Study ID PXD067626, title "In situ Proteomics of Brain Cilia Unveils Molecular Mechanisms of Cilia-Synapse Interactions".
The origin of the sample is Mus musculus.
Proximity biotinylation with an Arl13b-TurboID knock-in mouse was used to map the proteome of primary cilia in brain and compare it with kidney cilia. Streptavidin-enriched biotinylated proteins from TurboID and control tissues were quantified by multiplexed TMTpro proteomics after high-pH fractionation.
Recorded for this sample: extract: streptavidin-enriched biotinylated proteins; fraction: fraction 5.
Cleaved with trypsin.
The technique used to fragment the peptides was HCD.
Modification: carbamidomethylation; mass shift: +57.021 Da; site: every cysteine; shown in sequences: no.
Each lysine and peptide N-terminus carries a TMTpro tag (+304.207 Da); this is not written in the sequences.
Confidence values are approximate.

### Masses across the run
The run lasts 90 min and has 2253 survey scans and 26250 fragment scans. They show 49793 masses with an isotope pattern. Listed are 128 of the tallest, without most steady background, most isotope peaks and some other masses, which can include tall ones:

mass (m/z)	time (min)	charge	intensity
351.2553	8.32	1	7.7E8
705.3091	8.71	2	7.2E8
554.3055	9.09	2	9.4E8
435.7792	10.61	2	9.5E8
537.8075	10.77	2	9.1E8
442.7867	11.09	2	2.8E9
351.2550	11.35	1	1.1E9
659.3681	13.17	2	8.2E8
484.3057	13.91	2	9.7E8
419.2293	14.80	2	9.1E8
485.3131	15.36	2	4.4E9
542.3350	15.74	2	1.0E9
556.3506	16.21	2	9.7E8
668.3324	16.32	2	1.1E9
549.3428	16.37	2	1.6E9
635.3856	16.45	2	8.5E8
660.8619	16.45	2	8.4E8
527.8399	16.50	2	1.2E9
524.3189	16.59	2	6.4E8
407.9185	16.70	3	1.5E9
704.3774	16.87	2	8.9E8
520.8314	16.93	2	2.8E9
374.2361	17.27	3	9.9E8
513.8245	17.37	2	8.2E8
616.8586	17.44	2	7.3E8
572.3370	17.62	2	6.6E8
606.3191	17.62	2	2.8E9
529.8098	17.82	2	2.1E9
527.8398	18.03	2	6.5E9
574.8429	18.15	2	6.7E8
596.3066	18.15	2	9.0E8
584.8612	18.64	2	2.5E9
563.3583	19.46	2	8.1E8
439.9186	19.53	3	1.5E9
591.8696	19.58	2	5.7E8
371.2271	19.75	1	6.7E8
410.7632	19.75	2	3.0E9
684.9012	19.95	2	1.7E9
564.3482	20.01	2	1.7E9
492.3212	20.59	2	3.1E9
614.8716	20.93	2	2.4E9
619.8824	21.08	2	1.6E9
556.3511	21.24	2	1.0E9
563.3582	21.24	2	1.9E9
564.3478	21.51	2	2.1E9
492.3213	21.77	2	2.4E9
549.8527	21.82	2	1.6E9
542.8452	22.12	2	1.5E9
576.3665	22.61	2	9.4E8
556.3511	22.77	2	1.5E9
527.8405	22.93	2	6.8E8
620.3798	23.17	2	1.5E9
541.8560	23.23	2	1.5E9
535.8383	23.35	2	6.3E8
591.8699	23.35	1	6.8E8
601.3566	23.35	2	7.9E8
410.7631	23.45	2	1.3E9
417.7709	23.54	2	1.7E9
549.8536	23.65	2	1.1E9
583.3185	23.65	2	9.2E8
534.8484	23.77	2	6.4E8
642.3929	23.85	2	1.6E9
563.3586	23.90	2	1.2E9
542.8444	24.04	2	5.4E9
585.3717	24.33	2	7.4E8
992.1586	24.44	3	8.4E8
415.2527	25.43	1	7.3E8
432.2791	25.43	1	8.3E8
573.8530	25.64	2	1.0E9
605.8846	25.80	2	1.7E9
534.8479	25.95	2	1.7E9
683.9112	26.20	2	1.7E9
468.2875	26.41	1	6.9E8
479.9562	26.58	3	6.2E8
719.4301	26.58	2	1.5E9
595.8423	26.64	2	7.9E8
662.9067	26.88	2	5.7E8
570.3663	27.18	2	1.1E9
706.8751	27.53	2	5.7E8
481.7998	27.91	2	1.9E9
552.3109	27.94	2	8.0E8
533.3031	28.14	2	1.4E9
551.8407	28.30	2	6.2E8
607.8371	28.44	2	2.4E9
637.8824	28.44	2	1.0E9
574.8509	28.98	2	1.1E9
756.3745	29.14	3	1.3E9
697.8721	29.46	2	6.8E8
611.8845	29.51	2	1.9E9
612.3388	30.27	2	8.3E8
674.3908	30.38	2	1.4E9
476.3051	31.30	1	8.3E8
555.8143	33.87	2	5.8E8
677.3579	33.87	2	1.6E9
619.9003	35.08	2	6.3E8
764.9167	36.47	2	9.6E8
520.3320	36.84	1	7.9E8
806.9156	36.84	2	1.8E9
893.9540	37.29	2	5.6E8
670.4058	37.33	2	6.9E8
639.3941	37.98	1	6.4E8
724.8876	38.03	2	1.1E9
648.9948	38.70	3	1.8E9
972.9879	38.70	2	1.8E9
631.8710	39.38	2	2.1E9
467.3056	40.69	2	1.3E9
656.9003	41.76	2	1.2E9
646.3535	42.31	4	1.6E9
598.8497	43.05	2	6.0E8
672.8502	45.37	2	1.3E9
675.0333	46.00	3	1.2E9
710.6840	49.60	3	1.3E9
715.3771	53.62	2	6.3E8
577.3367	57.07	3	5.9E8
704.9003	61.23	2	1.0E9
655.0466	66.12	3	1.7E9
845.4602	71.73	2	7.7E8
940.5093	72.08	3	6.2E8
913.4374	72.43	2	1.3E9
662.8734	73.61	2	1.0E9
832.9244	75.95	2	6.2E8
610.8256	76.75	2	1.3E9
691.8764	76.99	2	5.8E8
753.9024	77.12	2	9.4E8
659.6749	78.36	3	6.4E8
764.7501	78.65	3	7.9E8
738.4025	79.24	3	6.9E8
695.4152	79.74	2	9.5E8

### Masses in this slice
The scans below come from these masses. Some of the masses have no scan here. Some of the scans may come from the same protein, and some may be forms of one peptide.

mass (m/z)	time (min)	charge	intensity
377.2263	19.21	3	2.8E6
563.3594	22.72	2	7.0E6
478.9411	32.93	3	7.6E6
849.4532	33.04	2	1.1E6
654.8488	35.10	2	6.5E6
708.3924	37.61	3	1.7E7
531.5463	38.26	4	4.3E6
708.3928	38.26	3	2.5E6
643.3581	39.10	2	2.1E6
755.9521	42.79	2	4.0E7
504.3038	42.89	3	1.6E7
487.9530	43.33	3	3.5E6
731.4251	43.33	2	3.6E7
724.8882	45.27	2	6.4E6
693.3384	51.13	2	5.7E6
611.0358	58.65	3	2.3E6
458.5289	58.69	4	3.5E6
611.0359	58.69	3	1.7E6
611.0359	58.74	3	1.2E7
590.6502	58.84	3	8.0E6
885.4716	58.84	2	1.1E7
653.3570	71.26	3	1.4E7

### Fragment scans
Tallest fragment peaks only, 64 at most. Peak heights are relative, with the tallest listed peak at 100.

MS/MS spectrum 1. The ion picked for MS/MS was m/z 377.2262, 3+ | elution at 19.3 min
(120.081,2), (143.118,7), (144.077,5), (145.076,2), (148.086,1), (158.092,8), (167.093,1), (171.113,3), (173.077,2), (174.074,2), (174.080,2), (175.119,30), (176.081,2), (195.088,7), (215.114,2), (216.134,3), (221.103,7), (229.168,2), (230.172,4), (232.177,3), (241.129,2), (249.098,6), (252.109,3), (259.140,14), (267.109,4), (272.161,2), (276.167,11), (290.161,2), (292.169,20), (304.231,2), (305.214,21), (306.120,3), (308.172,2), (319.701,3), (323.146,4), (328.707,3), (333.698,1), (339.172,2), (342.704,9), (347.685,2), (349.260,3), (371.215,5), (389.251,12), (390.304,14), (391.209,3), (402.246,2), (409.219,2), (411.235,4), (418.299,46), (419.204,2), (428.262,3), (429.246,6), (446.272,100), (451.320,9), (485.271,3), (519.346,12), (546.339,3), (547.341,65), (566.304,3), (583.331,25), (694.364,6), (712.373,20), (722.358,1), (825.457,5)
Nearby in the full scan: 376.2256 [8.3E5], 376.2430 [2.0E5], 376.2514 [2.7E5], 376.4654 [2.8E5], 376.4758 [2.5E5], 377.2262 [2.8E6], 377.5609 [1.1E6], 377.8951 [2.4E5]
Top candidate: LEHGLTR
Match probability: 0.99
Protein: Syndetin (Vps50, Q8CI71)
Marked peaks:
mz,ion
175.119,y(1)
276.167,y(2)
389.251,y(3)
446.272,y(4)
583.331,y(5)
292.169,y(5)++
712.373,y(6)
418.299,b(1)
547.341,b(2)
342.704,b(3)++
371.215,b(4)++
158.092,y(1)-NH3
259.140,y(2)-NH3
428.262,y(4)-H2O
429.246,y(4)-NH3
566.304,y(5)-NH3
694.364,y(6)-H2O
347.685,y(6)-H2O++
333.698,b(3)-H2O++
390.304,a(1)
519.346,a(2)
143.118,int(GL-CO)
167.093,int(HG-CO)
171.113,int(GL)
195.088,int(HG)
249.098,int(EH-H2O)
267.109,int(EH)
272.161,int(GLT)
308.172,int(HGL)
409.219,int(HGLT)
305.214,cleaved tag

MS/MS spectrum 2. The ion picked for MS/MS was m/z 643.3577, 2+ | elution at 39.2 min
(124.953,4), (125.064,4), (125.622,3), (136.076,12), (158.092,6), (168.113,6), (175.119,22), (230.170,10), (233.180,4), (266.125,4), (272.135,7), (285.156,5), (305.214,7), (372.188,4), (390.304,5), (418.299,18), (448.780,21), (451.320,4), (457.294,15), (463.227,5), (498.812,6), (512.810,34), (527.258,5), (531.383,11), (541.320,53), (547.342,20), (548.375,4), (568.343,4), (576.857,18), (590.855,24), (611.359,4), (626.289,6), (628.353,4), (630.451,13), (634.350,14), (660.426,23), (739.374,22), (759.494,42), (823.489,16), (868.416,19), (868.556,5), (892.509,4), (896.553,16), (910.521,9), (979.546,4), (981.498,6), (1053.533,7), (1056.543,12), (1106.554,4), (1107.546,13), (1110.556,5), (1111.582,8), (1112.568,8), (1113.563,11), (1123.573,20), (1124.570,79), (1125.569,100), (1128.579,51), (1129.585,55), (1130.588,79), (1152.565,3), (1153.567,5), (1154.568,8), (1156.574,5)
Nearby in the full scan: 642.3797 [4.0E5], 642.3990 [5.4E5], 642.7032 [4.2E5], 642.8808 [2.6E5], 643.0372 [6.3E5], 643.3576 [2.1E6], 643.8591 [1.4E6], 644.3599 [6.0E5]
Top candidate: LELYSSNR
Match probability: 0.99
Protein: Transmembrane 9 superfamily member 4 (Tm9sf4, Q8BH24)
Marked peaks:
mz,ion
175.119,y(1)
463.227,y(4)
626.289,y(5)
739.374,y(6)
868.416,y(7)
418.299,b(1)
547.342,b(2)
660.426,b(3)
823.489,b(4)
910.521,b(5)
158.092,y(1)-NH3
272.135,y(2)-NH3
892.509,b(5)-H2O
979.546,b(6)-H2O
390.304,a(1)
634.350,p-H2O++
136.076,immonium Y
305.214,cleaved tag

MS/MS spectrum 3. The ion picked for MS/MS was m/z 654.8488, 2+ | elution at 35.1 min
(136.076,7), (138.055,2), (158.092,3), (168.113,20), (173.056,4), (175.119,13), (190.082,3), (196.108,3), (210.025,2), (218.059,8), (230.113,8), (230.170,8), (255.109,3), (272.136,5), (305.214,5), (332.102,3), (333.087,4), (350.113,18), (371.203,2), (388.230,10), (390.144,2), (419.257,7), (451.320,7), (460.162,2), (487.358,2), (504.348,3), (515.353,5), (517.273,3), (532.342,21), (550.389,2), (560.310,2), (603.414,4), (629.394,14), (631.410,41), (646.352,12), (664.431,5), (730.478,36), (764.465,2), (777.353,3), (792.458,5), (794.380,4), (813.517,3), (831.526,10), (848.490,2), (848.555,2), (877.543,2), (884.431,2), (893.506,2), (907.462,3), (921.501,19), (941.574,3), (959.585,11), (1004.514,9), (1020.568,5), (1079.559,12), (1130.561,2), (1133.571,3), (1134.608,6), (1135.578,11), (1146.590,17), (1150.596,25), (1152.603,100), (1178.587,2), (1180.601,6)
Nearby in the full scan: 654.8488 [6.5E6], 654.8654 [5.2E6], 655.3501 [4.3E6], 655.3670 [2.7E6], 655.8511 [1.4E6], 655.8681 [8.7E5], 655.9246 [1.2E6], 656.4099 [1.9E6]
Top candidate: NLVVTQCGN
Match probability: 0.99
Protein: Guanylate cyclase soluble subunit beta-1 (Gucy1b1, O54865)
Marked peaks:
mz,ion
190.082,y(2)
350.113,y(3)
777.353,y(7)
419.257,b(1)
532.342,b(2)
631.410,b(3)
730.478,b(4)
831.526,b(5)
959.585,b(6)
173.056,y(2)-NH3
332.102,y(3)-H2O
333.087,y(3)-NH3
460.162,y(4)-H2O
813.517,b(5)-H2O
941.574,b(6)-H2O
504.348,a(2)
603.414,a(3)
390.144,int(TQC)
305.214,cleaved tag

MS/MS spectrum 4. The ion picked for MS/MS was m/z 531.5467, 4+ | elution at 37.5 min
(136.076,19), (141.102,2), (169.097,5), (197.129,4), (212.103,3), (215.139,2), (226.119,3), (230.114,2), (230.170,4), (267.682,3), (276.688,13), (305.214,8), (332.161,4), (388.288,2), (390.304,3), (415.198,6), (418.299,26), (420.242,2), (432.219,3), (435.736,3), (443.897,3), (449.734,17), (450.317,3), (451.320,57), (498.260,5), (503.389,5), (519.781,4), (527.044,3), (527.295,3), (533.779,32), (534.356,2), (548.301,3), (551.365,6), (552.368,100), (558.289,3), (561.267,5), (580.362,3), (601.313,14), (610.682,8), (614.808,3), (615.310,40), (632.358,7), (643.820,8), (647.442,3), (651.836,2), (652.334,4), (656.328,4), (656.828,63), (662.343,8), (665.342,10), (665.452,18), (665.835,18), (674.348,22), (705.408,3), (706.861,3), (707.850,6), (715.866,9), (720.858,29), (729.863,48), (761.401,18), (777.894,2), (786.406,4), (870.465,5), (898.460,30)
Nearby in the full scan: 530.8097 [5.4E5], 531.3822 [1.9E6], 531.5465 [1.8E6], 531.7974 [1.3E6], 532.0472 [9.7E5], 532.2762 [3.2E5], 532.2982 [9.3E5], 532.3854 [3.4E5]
Top candidate: PTEEHPAYTQITK
Match probability: 0.99
Protein: Secretory carrier-associated membrane protein 1 (Scamp1, Q8K021)
Marked peaks:
mz,ion
451.320,y(1)
552.368,y(2)
276.688,y(2)++
665.452,y(3)
632.358,b(3)
761.401,b(4)
898.460,b(5)
449.734,b(5)++
498.260,b(6)++
533.779,b(7)++
615.310,b(8)++
665.835,b(9)++
729.863,b(10)++
786.406,b(11)++
534.356,y(2)-H2O
267.682,y(2)-H2O++
647.442,y(3)-H2O
656.828,b(9)-H2O++
720.858,b(10)-H2O++
777.894,b(11)-NH3++
870.465,a(5)
527.044,p-H2O++++
527.295,p-NH3++++
141.102,int(PA-CO)
169.097,int(PA)
197.129,int(IT-H2O)
212.103,int(TQ-H2O)
215.139,int(IT)
230.114,int(TQ)
332.161,int(PAY)
561.267,int(PAYTQ)
674.348,int(PAYTQI)
136.076,immonium Y
305.214,cleaved tag

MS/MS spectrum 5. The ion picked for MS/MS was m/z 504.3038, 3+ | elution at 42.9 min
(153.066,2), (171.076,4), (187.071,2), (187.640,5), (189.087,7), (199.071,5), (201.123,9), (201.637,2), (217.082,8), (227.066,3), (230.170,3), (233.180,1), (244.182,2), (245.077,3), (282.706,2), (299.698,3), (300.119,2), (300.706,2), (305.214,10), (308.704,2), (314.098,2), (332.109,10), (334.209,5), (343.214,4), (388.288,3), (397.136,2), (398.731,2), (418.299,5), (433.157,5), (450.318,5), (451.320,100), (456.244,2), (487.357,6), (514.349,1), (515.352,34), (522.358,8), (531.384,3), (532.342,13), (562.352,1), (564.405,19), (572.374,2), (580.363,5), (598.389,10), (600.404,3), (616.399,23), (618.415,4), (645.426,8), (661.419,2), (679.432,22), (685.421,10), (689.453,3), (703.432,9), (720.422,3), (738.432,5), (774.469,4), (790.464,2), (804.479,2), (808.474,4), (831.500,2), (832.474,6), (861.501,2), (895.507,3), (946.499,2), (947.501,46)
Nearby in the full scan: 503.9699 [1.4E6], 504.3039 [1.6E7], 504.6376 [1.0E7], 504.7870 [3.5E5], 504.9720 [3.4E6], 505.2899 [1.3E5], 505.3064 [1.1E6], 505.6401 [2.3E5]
Top candidate: PITSEDIK
Match probability: 0.99
Protein: ATP-dependent 6-phosphofructokinase, muscle type (Pfkm, P47857)
Marked peaks:
mz,ion
451.320,y(1)
564.405,y(2)
282.706,y(2)++
679.432,y(3)
808.474,y(4)
895.507,y(5)
515.352,b(2)
616.399,b(3)
703.432,b(4)
832.474,b(5)
947.501,b(6)
661.419,y(3)-H2O
790.464,y(4)-H2O
598.389,b(3)-H2O
685.421,b(4)-H2O
487.357,a(2)
804.479,a(5)
171.076,int(TS-H2O)
189.087,int(TS)
199.071,int(SE-H2O)
217.082,int(SE)
227.066,int(ED-H2O)
245.077,int(ED)
314.098,int(SED-H2O)
332.109,int(SED)
433.157,int(TSED)
305.214,cleaved tag

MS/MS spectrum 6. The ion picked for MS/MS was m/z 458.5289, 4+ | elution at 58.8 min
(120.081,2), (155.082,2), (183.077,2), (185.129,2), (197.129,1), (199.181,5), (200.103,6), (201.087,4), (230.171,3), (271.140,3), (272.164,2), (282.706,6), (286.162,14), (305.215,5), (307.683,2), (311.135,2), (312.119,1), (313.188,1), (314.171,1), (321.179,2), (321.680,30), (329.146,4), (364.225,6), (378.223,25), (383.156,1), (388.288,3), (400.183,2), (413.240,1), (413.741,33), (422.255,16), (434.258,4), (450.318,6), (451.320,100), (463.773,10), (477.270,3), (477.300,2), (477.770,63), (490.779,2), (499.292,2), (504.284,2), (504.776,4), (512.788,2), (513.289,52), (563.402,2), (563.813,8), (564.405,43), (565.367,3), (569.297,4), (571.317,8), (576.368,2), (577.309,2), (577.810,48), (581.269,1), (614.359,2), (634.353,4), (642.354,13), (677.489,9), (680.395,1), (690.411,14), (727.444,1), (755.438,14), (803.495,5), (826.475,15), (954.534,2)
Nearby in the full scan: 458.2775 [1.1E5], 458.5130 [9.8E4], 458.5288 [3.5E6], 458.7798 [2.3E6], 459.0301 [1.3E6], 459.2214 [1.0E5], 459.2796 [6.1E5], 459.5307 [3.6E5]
Top candidate: EHALAQAELLK
Match probability: 0.99
Protein: Secretory carrier-associated membrane protein 1 (Scamp1, Q8K021)
Marked peaks:
mz,ion
451.320,y(1)
564.405,y(2)
282.706,y(2)++
677.489,y(3)
434.258,b(1)
571.317,b(2)
286.162,b(2)++
642.354,b(3)
321.680,b(3)++
755.438,b(4)
378.223,b(4)++
826.475,b(5)
413.741,b(5)++
954.534,b(6)
477.770,b(6)++
513.289,b(7)++
577.810,b(8)++
634.353,b(9)++
504.284,b(7)-H2O++
504.776,b(7)-NH3++
569.297,b(8)-NH3++
614.359,a(3)
727.444,a(4)
183.077,int(AE-H2O)
185.129,int(AL)
200.103,int(AQ)
201.087,int(AE)
271.140,int(AQA)
311.135,int(QAE-H2O)
313.188,int(LAQ)
314.171,int(AEL)
329.146,int(QAE)
400.183,int(AQAE)
305.215,cleaved tag

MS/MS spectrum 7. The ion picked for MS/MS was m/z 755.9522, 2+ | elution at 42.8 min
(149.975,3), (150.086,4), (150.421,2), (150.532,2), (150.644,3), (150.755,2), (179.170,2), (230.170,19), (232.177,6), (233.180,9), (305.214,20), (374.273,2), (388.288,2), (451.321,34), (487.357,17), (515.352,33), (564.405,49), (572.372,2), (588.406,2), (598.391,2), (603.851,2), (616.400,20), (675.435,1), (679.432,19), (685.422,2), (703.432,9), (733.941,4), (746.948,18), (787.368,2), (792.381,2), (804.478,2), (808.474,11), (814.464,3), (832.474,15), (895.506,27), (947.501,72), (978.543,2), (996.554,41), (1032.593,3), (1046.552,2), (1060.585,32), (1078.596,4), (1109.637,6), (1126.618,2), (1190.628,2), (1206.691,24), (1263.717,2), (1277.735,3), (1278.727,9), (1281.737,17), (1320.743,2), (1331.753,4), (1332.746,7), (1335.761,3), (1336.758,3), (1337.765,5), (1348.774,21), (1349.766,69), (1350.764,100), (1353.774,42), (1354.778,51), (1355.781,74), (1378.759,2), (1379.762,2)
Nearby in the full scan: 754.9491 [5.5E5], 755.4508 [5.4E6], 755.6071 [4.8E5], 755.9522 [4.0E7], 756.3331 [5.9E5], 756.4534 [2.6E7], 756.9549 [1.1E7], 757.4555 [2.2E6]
The same neutral mass as scan 5, at another charge and at about the same time. Recurring here: that scan's b(4), b(5), b(6), y(1), y(2), y(3), y(4) and y(5).
Top candidate: PITSEDIK
Match probability: 0.99
Protein: ATP-dependent 6-phosphofructokinase, muscle type (Pfkm, P47857)
Marked peaks:
mz,ion
451.321,y(1)
564.405,y(2)
679.432,y(3)
808.474,y(4)
895.506,y(5)
996.554,y(6)
1109.637,y(7)
515.352,b(2)
616.400,b(3)
703.432,b(4)
832.474,b(5)
947.501,b(6)
1060.585,b(7)
978.543,y(6)-H2O
598.391,b(3)-H2O
685.422,b(4)-H2O
814.464,b(5)-H2O
374.273,a(1)
487.357,a(2)
588.406,a(3)
675.435,a(4)
804.478,a(5)
1032.593,a(7)
746.948,p-H2O++
305.214,cleaved tag

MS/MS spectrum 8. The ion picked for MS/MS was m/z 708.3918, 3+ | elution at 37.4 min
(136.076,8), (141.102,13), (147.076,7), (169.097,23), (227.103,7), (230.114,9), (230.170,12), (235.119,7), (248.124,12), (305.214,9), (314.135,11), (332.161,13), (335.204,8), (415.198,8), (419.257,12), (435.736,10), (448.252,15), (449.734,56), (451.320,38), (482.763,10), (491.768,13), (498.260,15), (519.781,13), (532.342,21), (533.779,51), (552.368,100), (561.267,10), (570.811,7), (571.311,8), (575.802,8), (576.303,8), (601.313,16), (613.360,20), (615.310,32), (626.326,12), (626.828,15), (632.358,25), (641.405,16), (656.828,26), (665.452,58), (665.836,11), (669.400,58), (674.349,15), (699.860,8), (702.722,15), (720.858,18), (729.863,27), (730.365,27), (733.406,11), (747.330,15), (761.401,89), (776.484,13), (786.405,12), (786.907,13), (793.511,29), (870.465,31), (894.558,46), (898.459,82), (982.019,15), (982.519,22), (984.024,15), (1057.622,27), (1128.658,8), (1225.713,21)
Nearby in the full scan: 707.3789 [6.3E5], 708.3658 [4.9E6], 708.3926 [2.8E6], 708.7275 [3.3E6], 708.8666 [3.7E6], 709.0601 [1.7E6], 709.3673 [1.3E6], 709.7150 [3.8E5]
Same neutral mass as scan 4, at another charge and at about the same time. The peaks in common include that scan's b(7)++, b(8)++, b(9)++, b(10)++, b(11)++, y(1), y(2) and y(3).
Top candidate: PTEEHPAYTQITK
Match probability: 0.99
Protein: Secretory carrier-associated membrane protein 1 (Scamp1, Q8K021)
Marked peaks:
mz,ion
451.320,y(1)
552.368,y(2)
665.452,y(3)
793.511,y(4)
894.558,y(5)
1057.622,y(6)
1128.658,y(7)
1225.713,y(8)
613.360,y(8)++
632.358,b(3)
761.401,b(4)
898.459,b(5)
449.734,b(5)++
498.260,b(6)++
533.779,b(7)++
615.310,b(8)++
665.836,b(9)++
729.863,b(10)++
786.405,b(11)++
776.484,y(4)-NH3
656.828,b(9)-H2O++
720.858,b(10)-H2O++
733.406,a(4)
870.465,a(5)
702.722,p-NH3+++
141.102,int(PA-CO)
169.097,int(PA)
230.114,int(TQ)
235.119,int(HP)
332.161,int(PAY)
561.267,int(PAYTQ)
674.349,int(PAYTQI)
136.076,immonium Y
305.214,cleaved tag
730.365,b(10)++ M+1
786.907,b(11)++ M+1

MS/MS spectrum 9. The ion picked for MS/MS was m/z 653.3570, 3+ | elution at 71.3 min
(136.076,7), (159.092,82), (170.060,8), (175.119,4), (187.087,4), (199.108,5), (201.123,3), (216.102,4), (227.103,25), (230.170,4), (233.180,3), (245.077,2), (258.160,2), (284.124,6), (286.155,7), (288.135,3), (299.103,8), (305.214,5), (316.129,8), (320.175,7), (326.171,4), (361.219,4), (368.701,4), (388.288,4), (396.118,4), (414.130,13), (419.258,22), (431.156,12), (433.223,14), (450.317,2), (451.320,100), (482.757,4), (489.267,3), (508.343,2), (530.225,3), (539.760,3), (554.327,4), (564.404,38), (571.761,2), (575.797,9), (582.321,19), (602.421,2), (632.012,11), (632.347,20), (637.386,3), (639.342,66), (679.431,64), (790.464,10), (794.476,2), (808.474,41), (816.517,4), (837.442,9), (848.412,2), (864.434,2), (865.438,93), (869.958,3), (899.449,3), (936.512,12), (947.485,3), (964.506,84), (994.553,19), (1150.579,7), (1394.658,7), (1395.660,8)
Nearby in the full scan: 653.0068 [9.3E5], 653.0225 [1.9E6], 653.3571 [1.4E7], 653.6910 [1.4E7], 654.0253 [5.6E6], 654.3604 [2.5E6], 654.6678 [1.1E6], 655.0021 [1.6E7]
Top candidate: NYGPEVWEDIK
Match probability: 0.99
Protein: Guanylate cyclase soluble subunit beta-1 (Gucy1b1, O54865)
Marked peaks:
mz,ion
451.320,y(1)
564.404,y(2)
679.431,y(3)
808.474,y(4)
994.553,y(5)
419.258,b(1)
582.321,b(2)
639.342,b(3)
865.438,b(5)
964.506,b(6)
1150.579,b(7)
1394.658,b(9)
790.464,y(4)-H2O
489.267,y(5)-NH3++
848.412,b(5)-NH3
947.485,b(6)-NH3
554.327,a(2)
837.442,a(5)
936.512,a(6)
199.108,int(PE-CO)
227.103,int(PE)
245.077,int(ED)
258.160,int(VW-CO)
284.124,int(GPE)
286.155,int(VW)
288.135,int(WE-CO)
316.129,int(WE)
326.171,int(PEV)
431.156,int(WED)
530.225,int(VWED)
136.076,immonium Y
159.092,immonium W
305.214,cleaved tag
1395.660,b(9) M+1

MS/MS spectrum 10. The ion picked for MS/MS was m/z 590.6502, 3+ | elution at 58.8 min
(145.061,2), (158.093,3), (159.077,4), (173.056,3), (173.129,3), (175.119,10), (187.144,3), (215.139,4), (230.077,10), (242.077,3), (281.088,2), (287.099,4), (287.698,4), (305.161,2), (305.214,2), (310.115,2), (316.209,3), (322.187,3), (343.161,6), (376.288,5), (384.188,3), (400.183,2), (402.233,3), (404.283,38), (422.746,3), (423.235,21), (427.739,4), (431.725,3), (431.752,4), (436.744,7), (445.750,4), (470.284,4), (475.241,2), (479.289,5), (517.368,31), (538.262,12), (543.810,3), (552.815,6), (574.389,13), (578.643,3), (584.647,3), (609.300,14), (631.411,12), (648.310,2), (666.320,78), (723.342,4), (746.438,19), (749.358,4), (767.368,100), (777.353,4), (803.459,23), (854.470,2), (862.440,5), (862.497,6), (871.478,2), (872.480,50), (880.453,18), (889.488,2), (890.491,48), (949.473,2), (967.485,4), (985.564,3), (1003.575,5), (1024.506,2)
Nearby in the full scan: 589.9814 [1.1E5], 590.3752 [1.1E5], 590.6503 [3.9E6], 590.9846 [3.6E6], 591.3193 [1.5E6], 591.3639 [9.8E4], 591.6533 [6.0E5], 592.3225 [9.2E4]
Top candidate: VIGGDGSLTGADTFR
Match probability: 0.99
Protein: ATP-dependent 6-phosphofructokinase, muscle type (Pfkm, P47857)
Marked peaks:
mz,ion
175.119,y(1)
322.187,y(2)
423.235,y(3)
538.262,y(4)
609.300,y(5)
666.320,y(6)
767.368,y(7)
384.188,y(7)++
880.453,y(8)
967.485,y(9)
1024.506,y(10)
404.283,b(1)
517.368,b(2)
574.389,b(3)
631.411,b(4)
746.438,b(5)
803.459,b(6)
890.491,b(7)
1003.575,b(8)
158.093,y(1)-NH3
305.161,y(2)-NH3
648.310,y(6)-H2O
749.358,y(7)-H2O
862.440,y(8)-H2O
431.725,y(8)-H2O++
949.473,y(9)-H2O
475.241,y(9)-H2O++
872.480,b(7)-H2O
985.564,b(8)-H2O
376.288,a(1)
862.497,a(7)
584.647,p-H2O+++
145.061,int(GS)
159.077,int(TG)
173.056,int(GD)
187.144,int(LT-CO)
215.139,int(LT)
230.077,int(GGD)
287.099,int(GGDG)
343.161,int(IGGD)
305.214,cleaved tag

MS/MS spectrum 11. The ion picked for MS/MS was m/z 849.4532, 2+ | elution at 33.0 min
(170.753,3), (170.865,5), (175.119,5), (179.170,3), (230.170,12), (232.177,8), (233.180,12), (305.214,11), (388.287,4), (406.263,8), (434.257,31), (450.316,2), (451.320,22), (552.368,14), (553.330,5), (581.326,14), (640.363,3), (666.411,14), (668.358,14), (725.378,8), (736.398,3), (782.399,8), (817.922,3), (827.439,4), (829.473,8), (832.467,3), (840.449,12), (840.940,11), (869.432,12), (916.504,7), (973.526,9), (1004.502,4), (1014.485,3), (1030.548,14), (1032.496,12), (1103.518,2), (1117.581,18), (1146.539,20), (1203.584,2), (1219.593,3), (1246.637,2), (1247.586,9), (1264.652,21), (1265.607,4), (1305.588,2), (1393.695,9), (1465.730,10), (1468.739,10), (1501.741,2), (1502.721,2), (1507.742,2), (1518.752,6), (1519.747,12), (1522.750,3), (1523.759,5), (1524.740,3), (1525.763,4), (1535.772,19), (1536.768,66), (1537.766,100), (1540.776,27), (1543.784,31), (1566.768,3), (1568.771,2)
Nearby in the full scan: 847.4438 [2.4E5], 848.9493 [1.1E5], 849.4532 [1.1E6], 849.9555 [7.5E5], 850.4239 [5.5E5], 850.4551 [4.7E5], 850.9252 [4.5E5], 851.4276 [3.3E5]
Top candidate: EFSGGSYNTK
Match probability: 0.99
Protein: Serine/threonine-protein kinase MRCK alpha (Cdc42bpa, Q3UU96)
Marked peaks:
mz,ion
451.320,y(1)
552.368,y(2)
666.411,y(3)
829.473,y(4)
916.504,y(5)
973.526,y(6)
1030.548,y(7)
1117.581,y(8)
1264.652,y(9)
434.257,b(1)
581.326,b(2)
668.358,b(3)
725.378,b(4)
782.399,b(5)
869.432,b(6)
1032.496,b(7)
1146.539,b(8)
1247.586,b(9)
1246.637,y(9)-H2O
1014.485,b(7)-H2O
406.263,a(1)
553.330,a(2)
640.363,a(3)
1004.502,a(7)
1219.593,a(9)
840.449,p-H2O++
840.940,p-NH3++
305.214,cleaved tag

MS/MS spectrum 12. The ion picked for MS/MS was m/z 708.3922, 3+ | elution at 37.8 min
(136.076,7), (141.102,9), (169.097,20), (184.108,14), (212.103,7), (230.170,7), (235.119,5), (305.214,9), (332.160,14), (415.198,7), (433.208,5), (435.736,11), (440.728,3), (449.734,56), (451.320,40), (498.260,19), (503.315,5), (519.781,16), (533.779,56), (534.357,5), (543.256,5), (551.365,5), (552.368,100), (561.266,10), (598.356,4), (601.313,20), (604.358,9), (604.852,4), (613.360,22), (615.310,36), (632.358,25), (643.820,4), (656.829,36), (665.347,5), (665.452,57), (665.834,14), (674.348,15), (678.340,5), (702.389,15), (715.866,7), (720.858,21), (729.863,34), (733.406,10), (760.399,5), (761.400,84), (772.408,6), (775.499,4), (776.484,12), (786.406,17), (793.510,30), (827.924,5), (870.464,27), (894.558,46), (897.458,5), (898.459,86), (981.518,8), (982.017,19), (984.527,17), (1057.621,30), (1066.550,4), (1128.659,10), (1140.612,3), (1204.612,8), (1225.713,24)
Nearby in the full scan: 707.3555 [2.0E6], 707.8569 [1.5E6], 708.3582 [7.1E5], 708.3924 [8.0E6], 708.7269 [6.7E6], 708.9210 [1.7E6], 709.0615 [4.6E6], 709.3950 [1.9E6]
Same precursor as scan 8 and at about the same time. Recurring here: scan 8's y(2), y(3), y(4), y(5), y(6), y(7), y(8) and y(8)++.
Top candidate: PTEEHPAYTQITK
Match probability: 0.99
Protein: Secretory carrier-associated membrane protein 1 (Scamp1, Q8K021)
Marked peaks:
mz,ion
451.320,y(1)
552.368,y(2)
665.452,y(3)
793.510,y(4)
894.558,y(5)
1057.621,y(6)
1128.659,y(7)
1225.713,y(8)
613.360,y(8)++
503.315,b(2)
632.358,b(3)
761.400,b(4)
898.459,b(5)
449.734,b(5)++
498.260,b(6)++
1066.550,b(7)
533.779,b(7)++
615.310,b(8)++
665.834,b(9)++
729.863,b(10)++
786.406,b(11)++
534.357,y(2)-H2O
775.499,y(4)-H2O
776.484,y(4)-NH3
604.852,y(8)-NH3++
440.728,b(5)-H2O++
656.829,b(9)-H2O++
720.858,b(10)-H2O++
827.924,b(12)-H2O++
604.358,a(3)
733.406,a(4)
870.464,a(5)
702.389,p-H2O+++
141.102,int(PA-CO)
169.097,int(PA)
235.119,int(HP)
332.160,int(PAY)
433.208,int(PAYT)
561.266,int(PAYTQ)
674.348,int(PAYTQI)
136.076,immonium Y
305.214,cleaved tag

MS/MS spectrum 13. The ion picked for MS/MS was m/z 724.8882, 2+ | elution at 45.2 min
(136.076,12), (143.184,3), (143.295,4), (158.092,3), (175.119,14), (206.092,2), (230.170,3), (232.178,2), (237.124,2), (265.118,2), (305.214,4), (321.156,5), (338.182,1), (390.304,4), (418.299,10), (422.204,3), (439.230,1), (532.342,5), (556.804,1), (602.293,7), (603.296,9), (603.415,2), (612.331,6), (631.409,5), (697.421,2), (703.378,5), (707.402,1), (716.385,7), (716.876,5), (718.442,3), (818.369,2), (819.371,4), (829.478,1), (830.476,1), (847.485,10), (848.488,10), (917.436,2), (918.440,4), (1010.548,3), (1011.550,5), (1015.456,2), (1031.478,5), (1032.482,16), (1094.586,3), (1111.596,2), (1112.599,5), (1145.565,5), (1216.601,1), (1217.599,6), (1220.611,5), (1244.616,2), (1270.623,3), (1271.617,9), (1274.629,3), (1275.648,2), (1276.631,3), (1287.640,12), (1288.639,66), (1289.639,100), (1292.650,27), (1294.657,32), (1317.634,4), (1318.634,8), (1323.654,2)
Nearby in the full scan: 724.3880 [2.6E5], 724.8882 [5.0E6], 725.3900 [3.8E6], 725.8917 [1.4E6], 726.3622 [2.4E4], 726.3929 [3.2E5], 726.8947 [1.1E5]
Top candidate: INVSEYTYR
Match probability: 0.99
Protein: Guanylate cyclase soluble subunit beta-1 (Gucy1b1, O54865)
Marked peaks:
mz,ion
175.119,y(1)
338.182,y(2)
439.230,y(3)
602.293,y(4)
818.369,y(6)
917.436,y(7)
1031.478,y(8)
418.299,b(1)
532.342,b(2)
631.409,b(3)
718.442,b(4)
847.485,b(5)
1010.548,b(6)
1111.596,b(7)
158.092,y(1)-NH3
321.156,y(2)-NH3
422.204,y(3)-NH3
829.478,b(5)-H2O
390.304,a(1)
603.415,a(3)
136.076,immonium Y
305.214,cleaved tag
830.476,b(5)-H2O M+1
848.488,b(5) M+1

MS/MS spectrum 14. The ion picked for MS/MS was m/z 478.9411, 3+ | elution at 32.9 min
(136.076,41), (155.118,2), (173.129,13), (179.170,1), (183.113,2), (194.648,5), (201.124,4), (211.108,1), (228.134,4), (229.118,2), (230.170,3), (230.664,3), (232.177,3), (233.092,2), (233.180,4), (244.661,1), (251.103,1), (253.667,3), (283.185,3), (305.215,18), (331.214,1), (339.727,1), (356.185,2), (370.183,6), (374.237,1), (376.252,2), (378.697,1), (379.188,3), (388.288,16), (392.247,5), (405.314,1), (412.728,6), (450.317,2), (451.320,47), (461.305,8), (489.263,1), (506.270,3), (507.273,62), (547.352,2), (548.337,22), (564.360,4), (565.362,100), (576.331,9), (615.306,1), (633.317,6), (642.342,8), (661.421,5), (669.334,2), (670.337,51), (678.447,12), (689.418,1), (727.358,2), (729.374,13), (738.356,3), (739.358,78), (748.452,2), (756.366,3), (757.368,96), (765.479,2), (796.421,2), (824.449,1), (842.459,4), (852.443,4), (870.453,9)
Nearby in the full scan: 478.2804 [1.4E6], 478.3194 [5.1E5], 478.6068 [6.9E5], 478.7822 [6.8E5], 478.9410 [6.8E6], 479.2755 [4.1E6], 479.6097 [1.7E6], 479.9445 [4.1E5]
Top candidate: SDYSLNK
Match probability: 0.95
Protein: Syndetin (Vps50, Q8CI71)
Marked peaks:
mz,ion
451.320,y(1)
565.362,y(2)
283.185,y(2)++
678.447,y(3)
339.727,y(3)++
765.479,y(4)
392.247,b(1)
507.273,b(2)
670.337,b(3)
757.368,b(4)
870.453,b(5)
547.352,y(2)-H2O
548.337,y(2)-NH3
661.421,y(3)-NH3
331.214,y(3)-NH3++
748.452,y(4)-NH3
374.237,y(4)-H2O++
489.263,b(2)-H2O
739.358,b(4)-H2O
852.443,b(5)-H2O
642.342,a(3)
729.374,a(4)
842.459,a(5)
173.129,int(SL-CO)
183.113,int(SL-H2O)
201.124,int(SL)
228.134,int(LN)
233.092,int(YS-H2O)
251.103,int(YS)
136.076,immonium Y
305.215,cleaved tag

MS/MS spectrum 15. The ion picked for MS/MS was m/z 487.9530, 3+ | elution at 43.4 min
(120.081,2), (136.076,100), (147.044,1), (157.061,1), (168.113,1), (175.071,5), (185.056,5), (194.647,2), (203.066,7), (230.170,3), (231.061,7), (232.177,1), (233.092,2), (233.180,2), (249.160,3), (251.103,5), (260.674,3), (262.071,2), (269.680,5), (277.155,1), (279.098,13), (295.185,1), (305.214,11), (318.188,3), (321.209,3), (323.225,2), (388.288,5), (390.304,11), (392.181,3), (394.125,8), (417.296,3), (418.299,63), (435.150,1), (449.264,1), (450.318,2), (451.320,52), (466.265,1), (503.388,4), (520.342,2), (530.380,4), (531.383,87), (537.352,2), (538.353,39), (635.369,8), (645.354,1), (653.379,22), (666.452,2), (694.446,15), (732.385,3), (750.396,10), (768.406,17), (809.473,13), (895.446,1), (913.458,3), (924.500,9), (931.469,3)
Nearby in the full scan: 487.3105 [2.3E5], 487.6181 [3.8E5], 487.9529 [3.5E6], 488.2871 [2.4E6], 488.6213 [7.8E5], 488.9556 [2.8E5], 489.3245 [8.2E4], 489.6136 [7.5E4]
Top candidate: IIYDDSK
Match probability: 0.99
Protein: Guanylate cyclase soluble subunit beta-1 (Gucy1b1, O54865)
Marked peaks:
mz,ion
451.320,y(1)
538.353,y(2)
269.680,y(2)++
653.379,y(3)
768.406,y(4)
931.469,y(5)
418.299,b(1)
531.383,b(2)
694.446,b(3)
809.473,b(4)
924.500,b(5)
520.342,y(2)-H2O
260.674,y(2)-H2O++
635.369,y(3)-H2O
318.188,y(3)-H2O++
750.396,y(4)-H2O
913.458,y(5)-H2O
390.304,a(1)
503.388,a(2)
666.452,a(3)
175.071,int(DS-CO)
185.056,int(DS-H2O)
203.066,int(DS)
231.061,int(DD)
249.160,int(IY-CO)
251.103,int(YD-CO)
277.155,int(IY)
279.098,int(YD)
392.181,int(IYD)
394.125,int(YDD)
136.076,immonium Y
305.214,cleaved tag

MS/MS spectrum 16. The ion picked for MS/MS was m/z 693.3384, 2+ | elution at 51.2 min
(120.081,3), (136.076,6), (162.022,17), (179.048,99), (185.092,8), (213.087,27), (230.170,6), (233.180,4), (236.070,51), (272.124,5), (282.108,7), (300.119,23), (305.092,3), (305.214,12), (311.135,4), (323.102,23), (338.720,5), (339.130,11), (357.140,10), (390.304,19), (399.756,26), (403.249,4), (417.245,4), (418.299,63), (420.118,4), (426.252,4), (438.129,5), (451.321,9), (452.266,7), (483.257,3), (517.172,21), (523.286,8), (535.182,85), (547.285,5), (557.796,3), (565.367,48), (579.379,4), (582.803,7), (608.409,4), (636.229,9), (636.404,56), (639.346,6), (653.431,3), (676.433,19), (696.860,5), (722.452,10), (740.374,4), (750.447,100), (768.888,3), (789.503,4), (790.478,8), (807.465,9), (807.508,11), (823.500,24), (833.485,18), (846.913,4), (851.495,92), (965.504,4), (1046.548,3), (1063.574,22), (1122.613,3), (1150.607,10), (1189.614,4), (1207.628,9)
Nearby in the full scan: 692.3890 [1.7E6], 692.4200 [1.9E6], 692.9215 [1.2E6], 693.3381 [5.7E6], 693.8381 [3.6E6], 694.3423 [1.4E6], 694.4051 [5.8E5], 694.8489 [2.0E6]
Top candidate: IFANTPDSGC
Match probability: 0.99
Protein: ATP-dependent 6-phosphofructokinase, muscle type (Pfkm, P47857)
Marked peaks:
mz,ion
179.048,y(1)
236.070,y(2)
323.102,y(3)
438.129,y(4)
535.182,y(5)
636.229,y(6)
418.299,b(1)
565.367,b(2)
636.404,b(3)
750.447,b(4)
851.495,b(5)
1063.574,b(7)
1150.607,b(8)
1207.628,b(9)
305.092,y(3)-H2O
420.118,y(4)-H2O
517.172,y(5)-H2O
833.485,b(5)-H2O
1046.548,b(7)-NH3
1189.614,b(9)-H2O
390.304,a(1)
608.409,a(3)
722.452,a(4)
823.500,a(5)
1122.613,a(8)
185.092,int(PD-CO)
213.087,int(PD)
282.108,int(PDS-H2O)
300.119,int(PDS)
357.140,int(PDSG)
120.081,immonium F
305.214,cleaved tag

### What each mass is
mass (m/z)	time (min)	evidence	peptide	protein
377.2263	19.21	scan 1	LEHGLTR	Vps50
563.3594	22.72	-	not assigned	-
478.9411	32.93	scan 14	SDYSLNK	Vps50
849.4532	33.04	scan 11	EFSGGSYNTK	Cdc42bpa
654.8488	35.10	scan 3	NLVVTQCGN	Gucy1b1
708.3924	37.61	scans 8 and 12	PTEEHPAYTQITK	Scamp1
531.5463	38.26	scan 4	PTEEHPAYTQITK	Scamp1
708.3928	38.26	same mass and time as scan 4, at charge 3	PTEEHPAYTQITK	Scamp1
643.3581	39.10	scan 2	LELYSSNR	Tm9sf4
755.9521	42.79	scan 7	PITSEDIK	Pfkm
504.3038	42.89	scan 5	PITSEDIK	Pfkm
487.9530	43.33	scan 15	IIYDDSK	Gucy1b1
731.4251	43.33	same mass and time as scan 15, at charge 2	IIYDDSK	Gucy1b1
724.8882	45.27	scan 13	INVSEYTYR	Gucy1b1
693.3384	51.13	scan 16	IFANTPDSGC	Pfkm
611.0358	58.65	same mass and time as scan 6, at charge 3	EHALAQAELLK	Scamp1
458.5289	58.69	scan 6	EHALAQAELLK	Scamp1
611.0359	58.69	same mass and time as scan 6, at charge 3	EHALAQAELLK	Scamp1
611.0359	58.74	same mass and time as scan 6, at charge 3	EHALAQAELLK	Scamp1
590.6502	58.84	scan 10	VIGGDGSLTGADTFR	Pfkm
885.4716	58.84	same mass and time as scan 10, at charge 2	VIGGDGSLTGADTFR	Pfkm
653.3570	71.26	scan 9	NYGPEVWEDIK	Gucy1b1

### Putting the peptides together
- Scans 1 and 14: 2 peptides of Syndetin (Vps50, Q8CI71). These scans cover residues 380-386 and 595-601 of its 964 residues.
- Scans 3, 9, 13 and 15: 4 peptides of Guanylate cyclase soluble subunit beta-1 (Gucy1b1, O54865). These scans cover residues 16-26, 41-47, 226-234 and 562-570 of its 620 residues.
- Scans 4, 6, 8 and 12: 2 peptides of Secretory carrier-associated membrane protein 1 (Scamp1, Q8K021). These scans cover residues 66-89 of its 338 residues.
- Scans 5, 7, 10 and 16: 3 peptides of ATP-dependent 6-phosphofructokinase, muscle type (Pfkm, P47857). These scans cover residues 115-129, 273-280 and 700-709 of its 780 residues.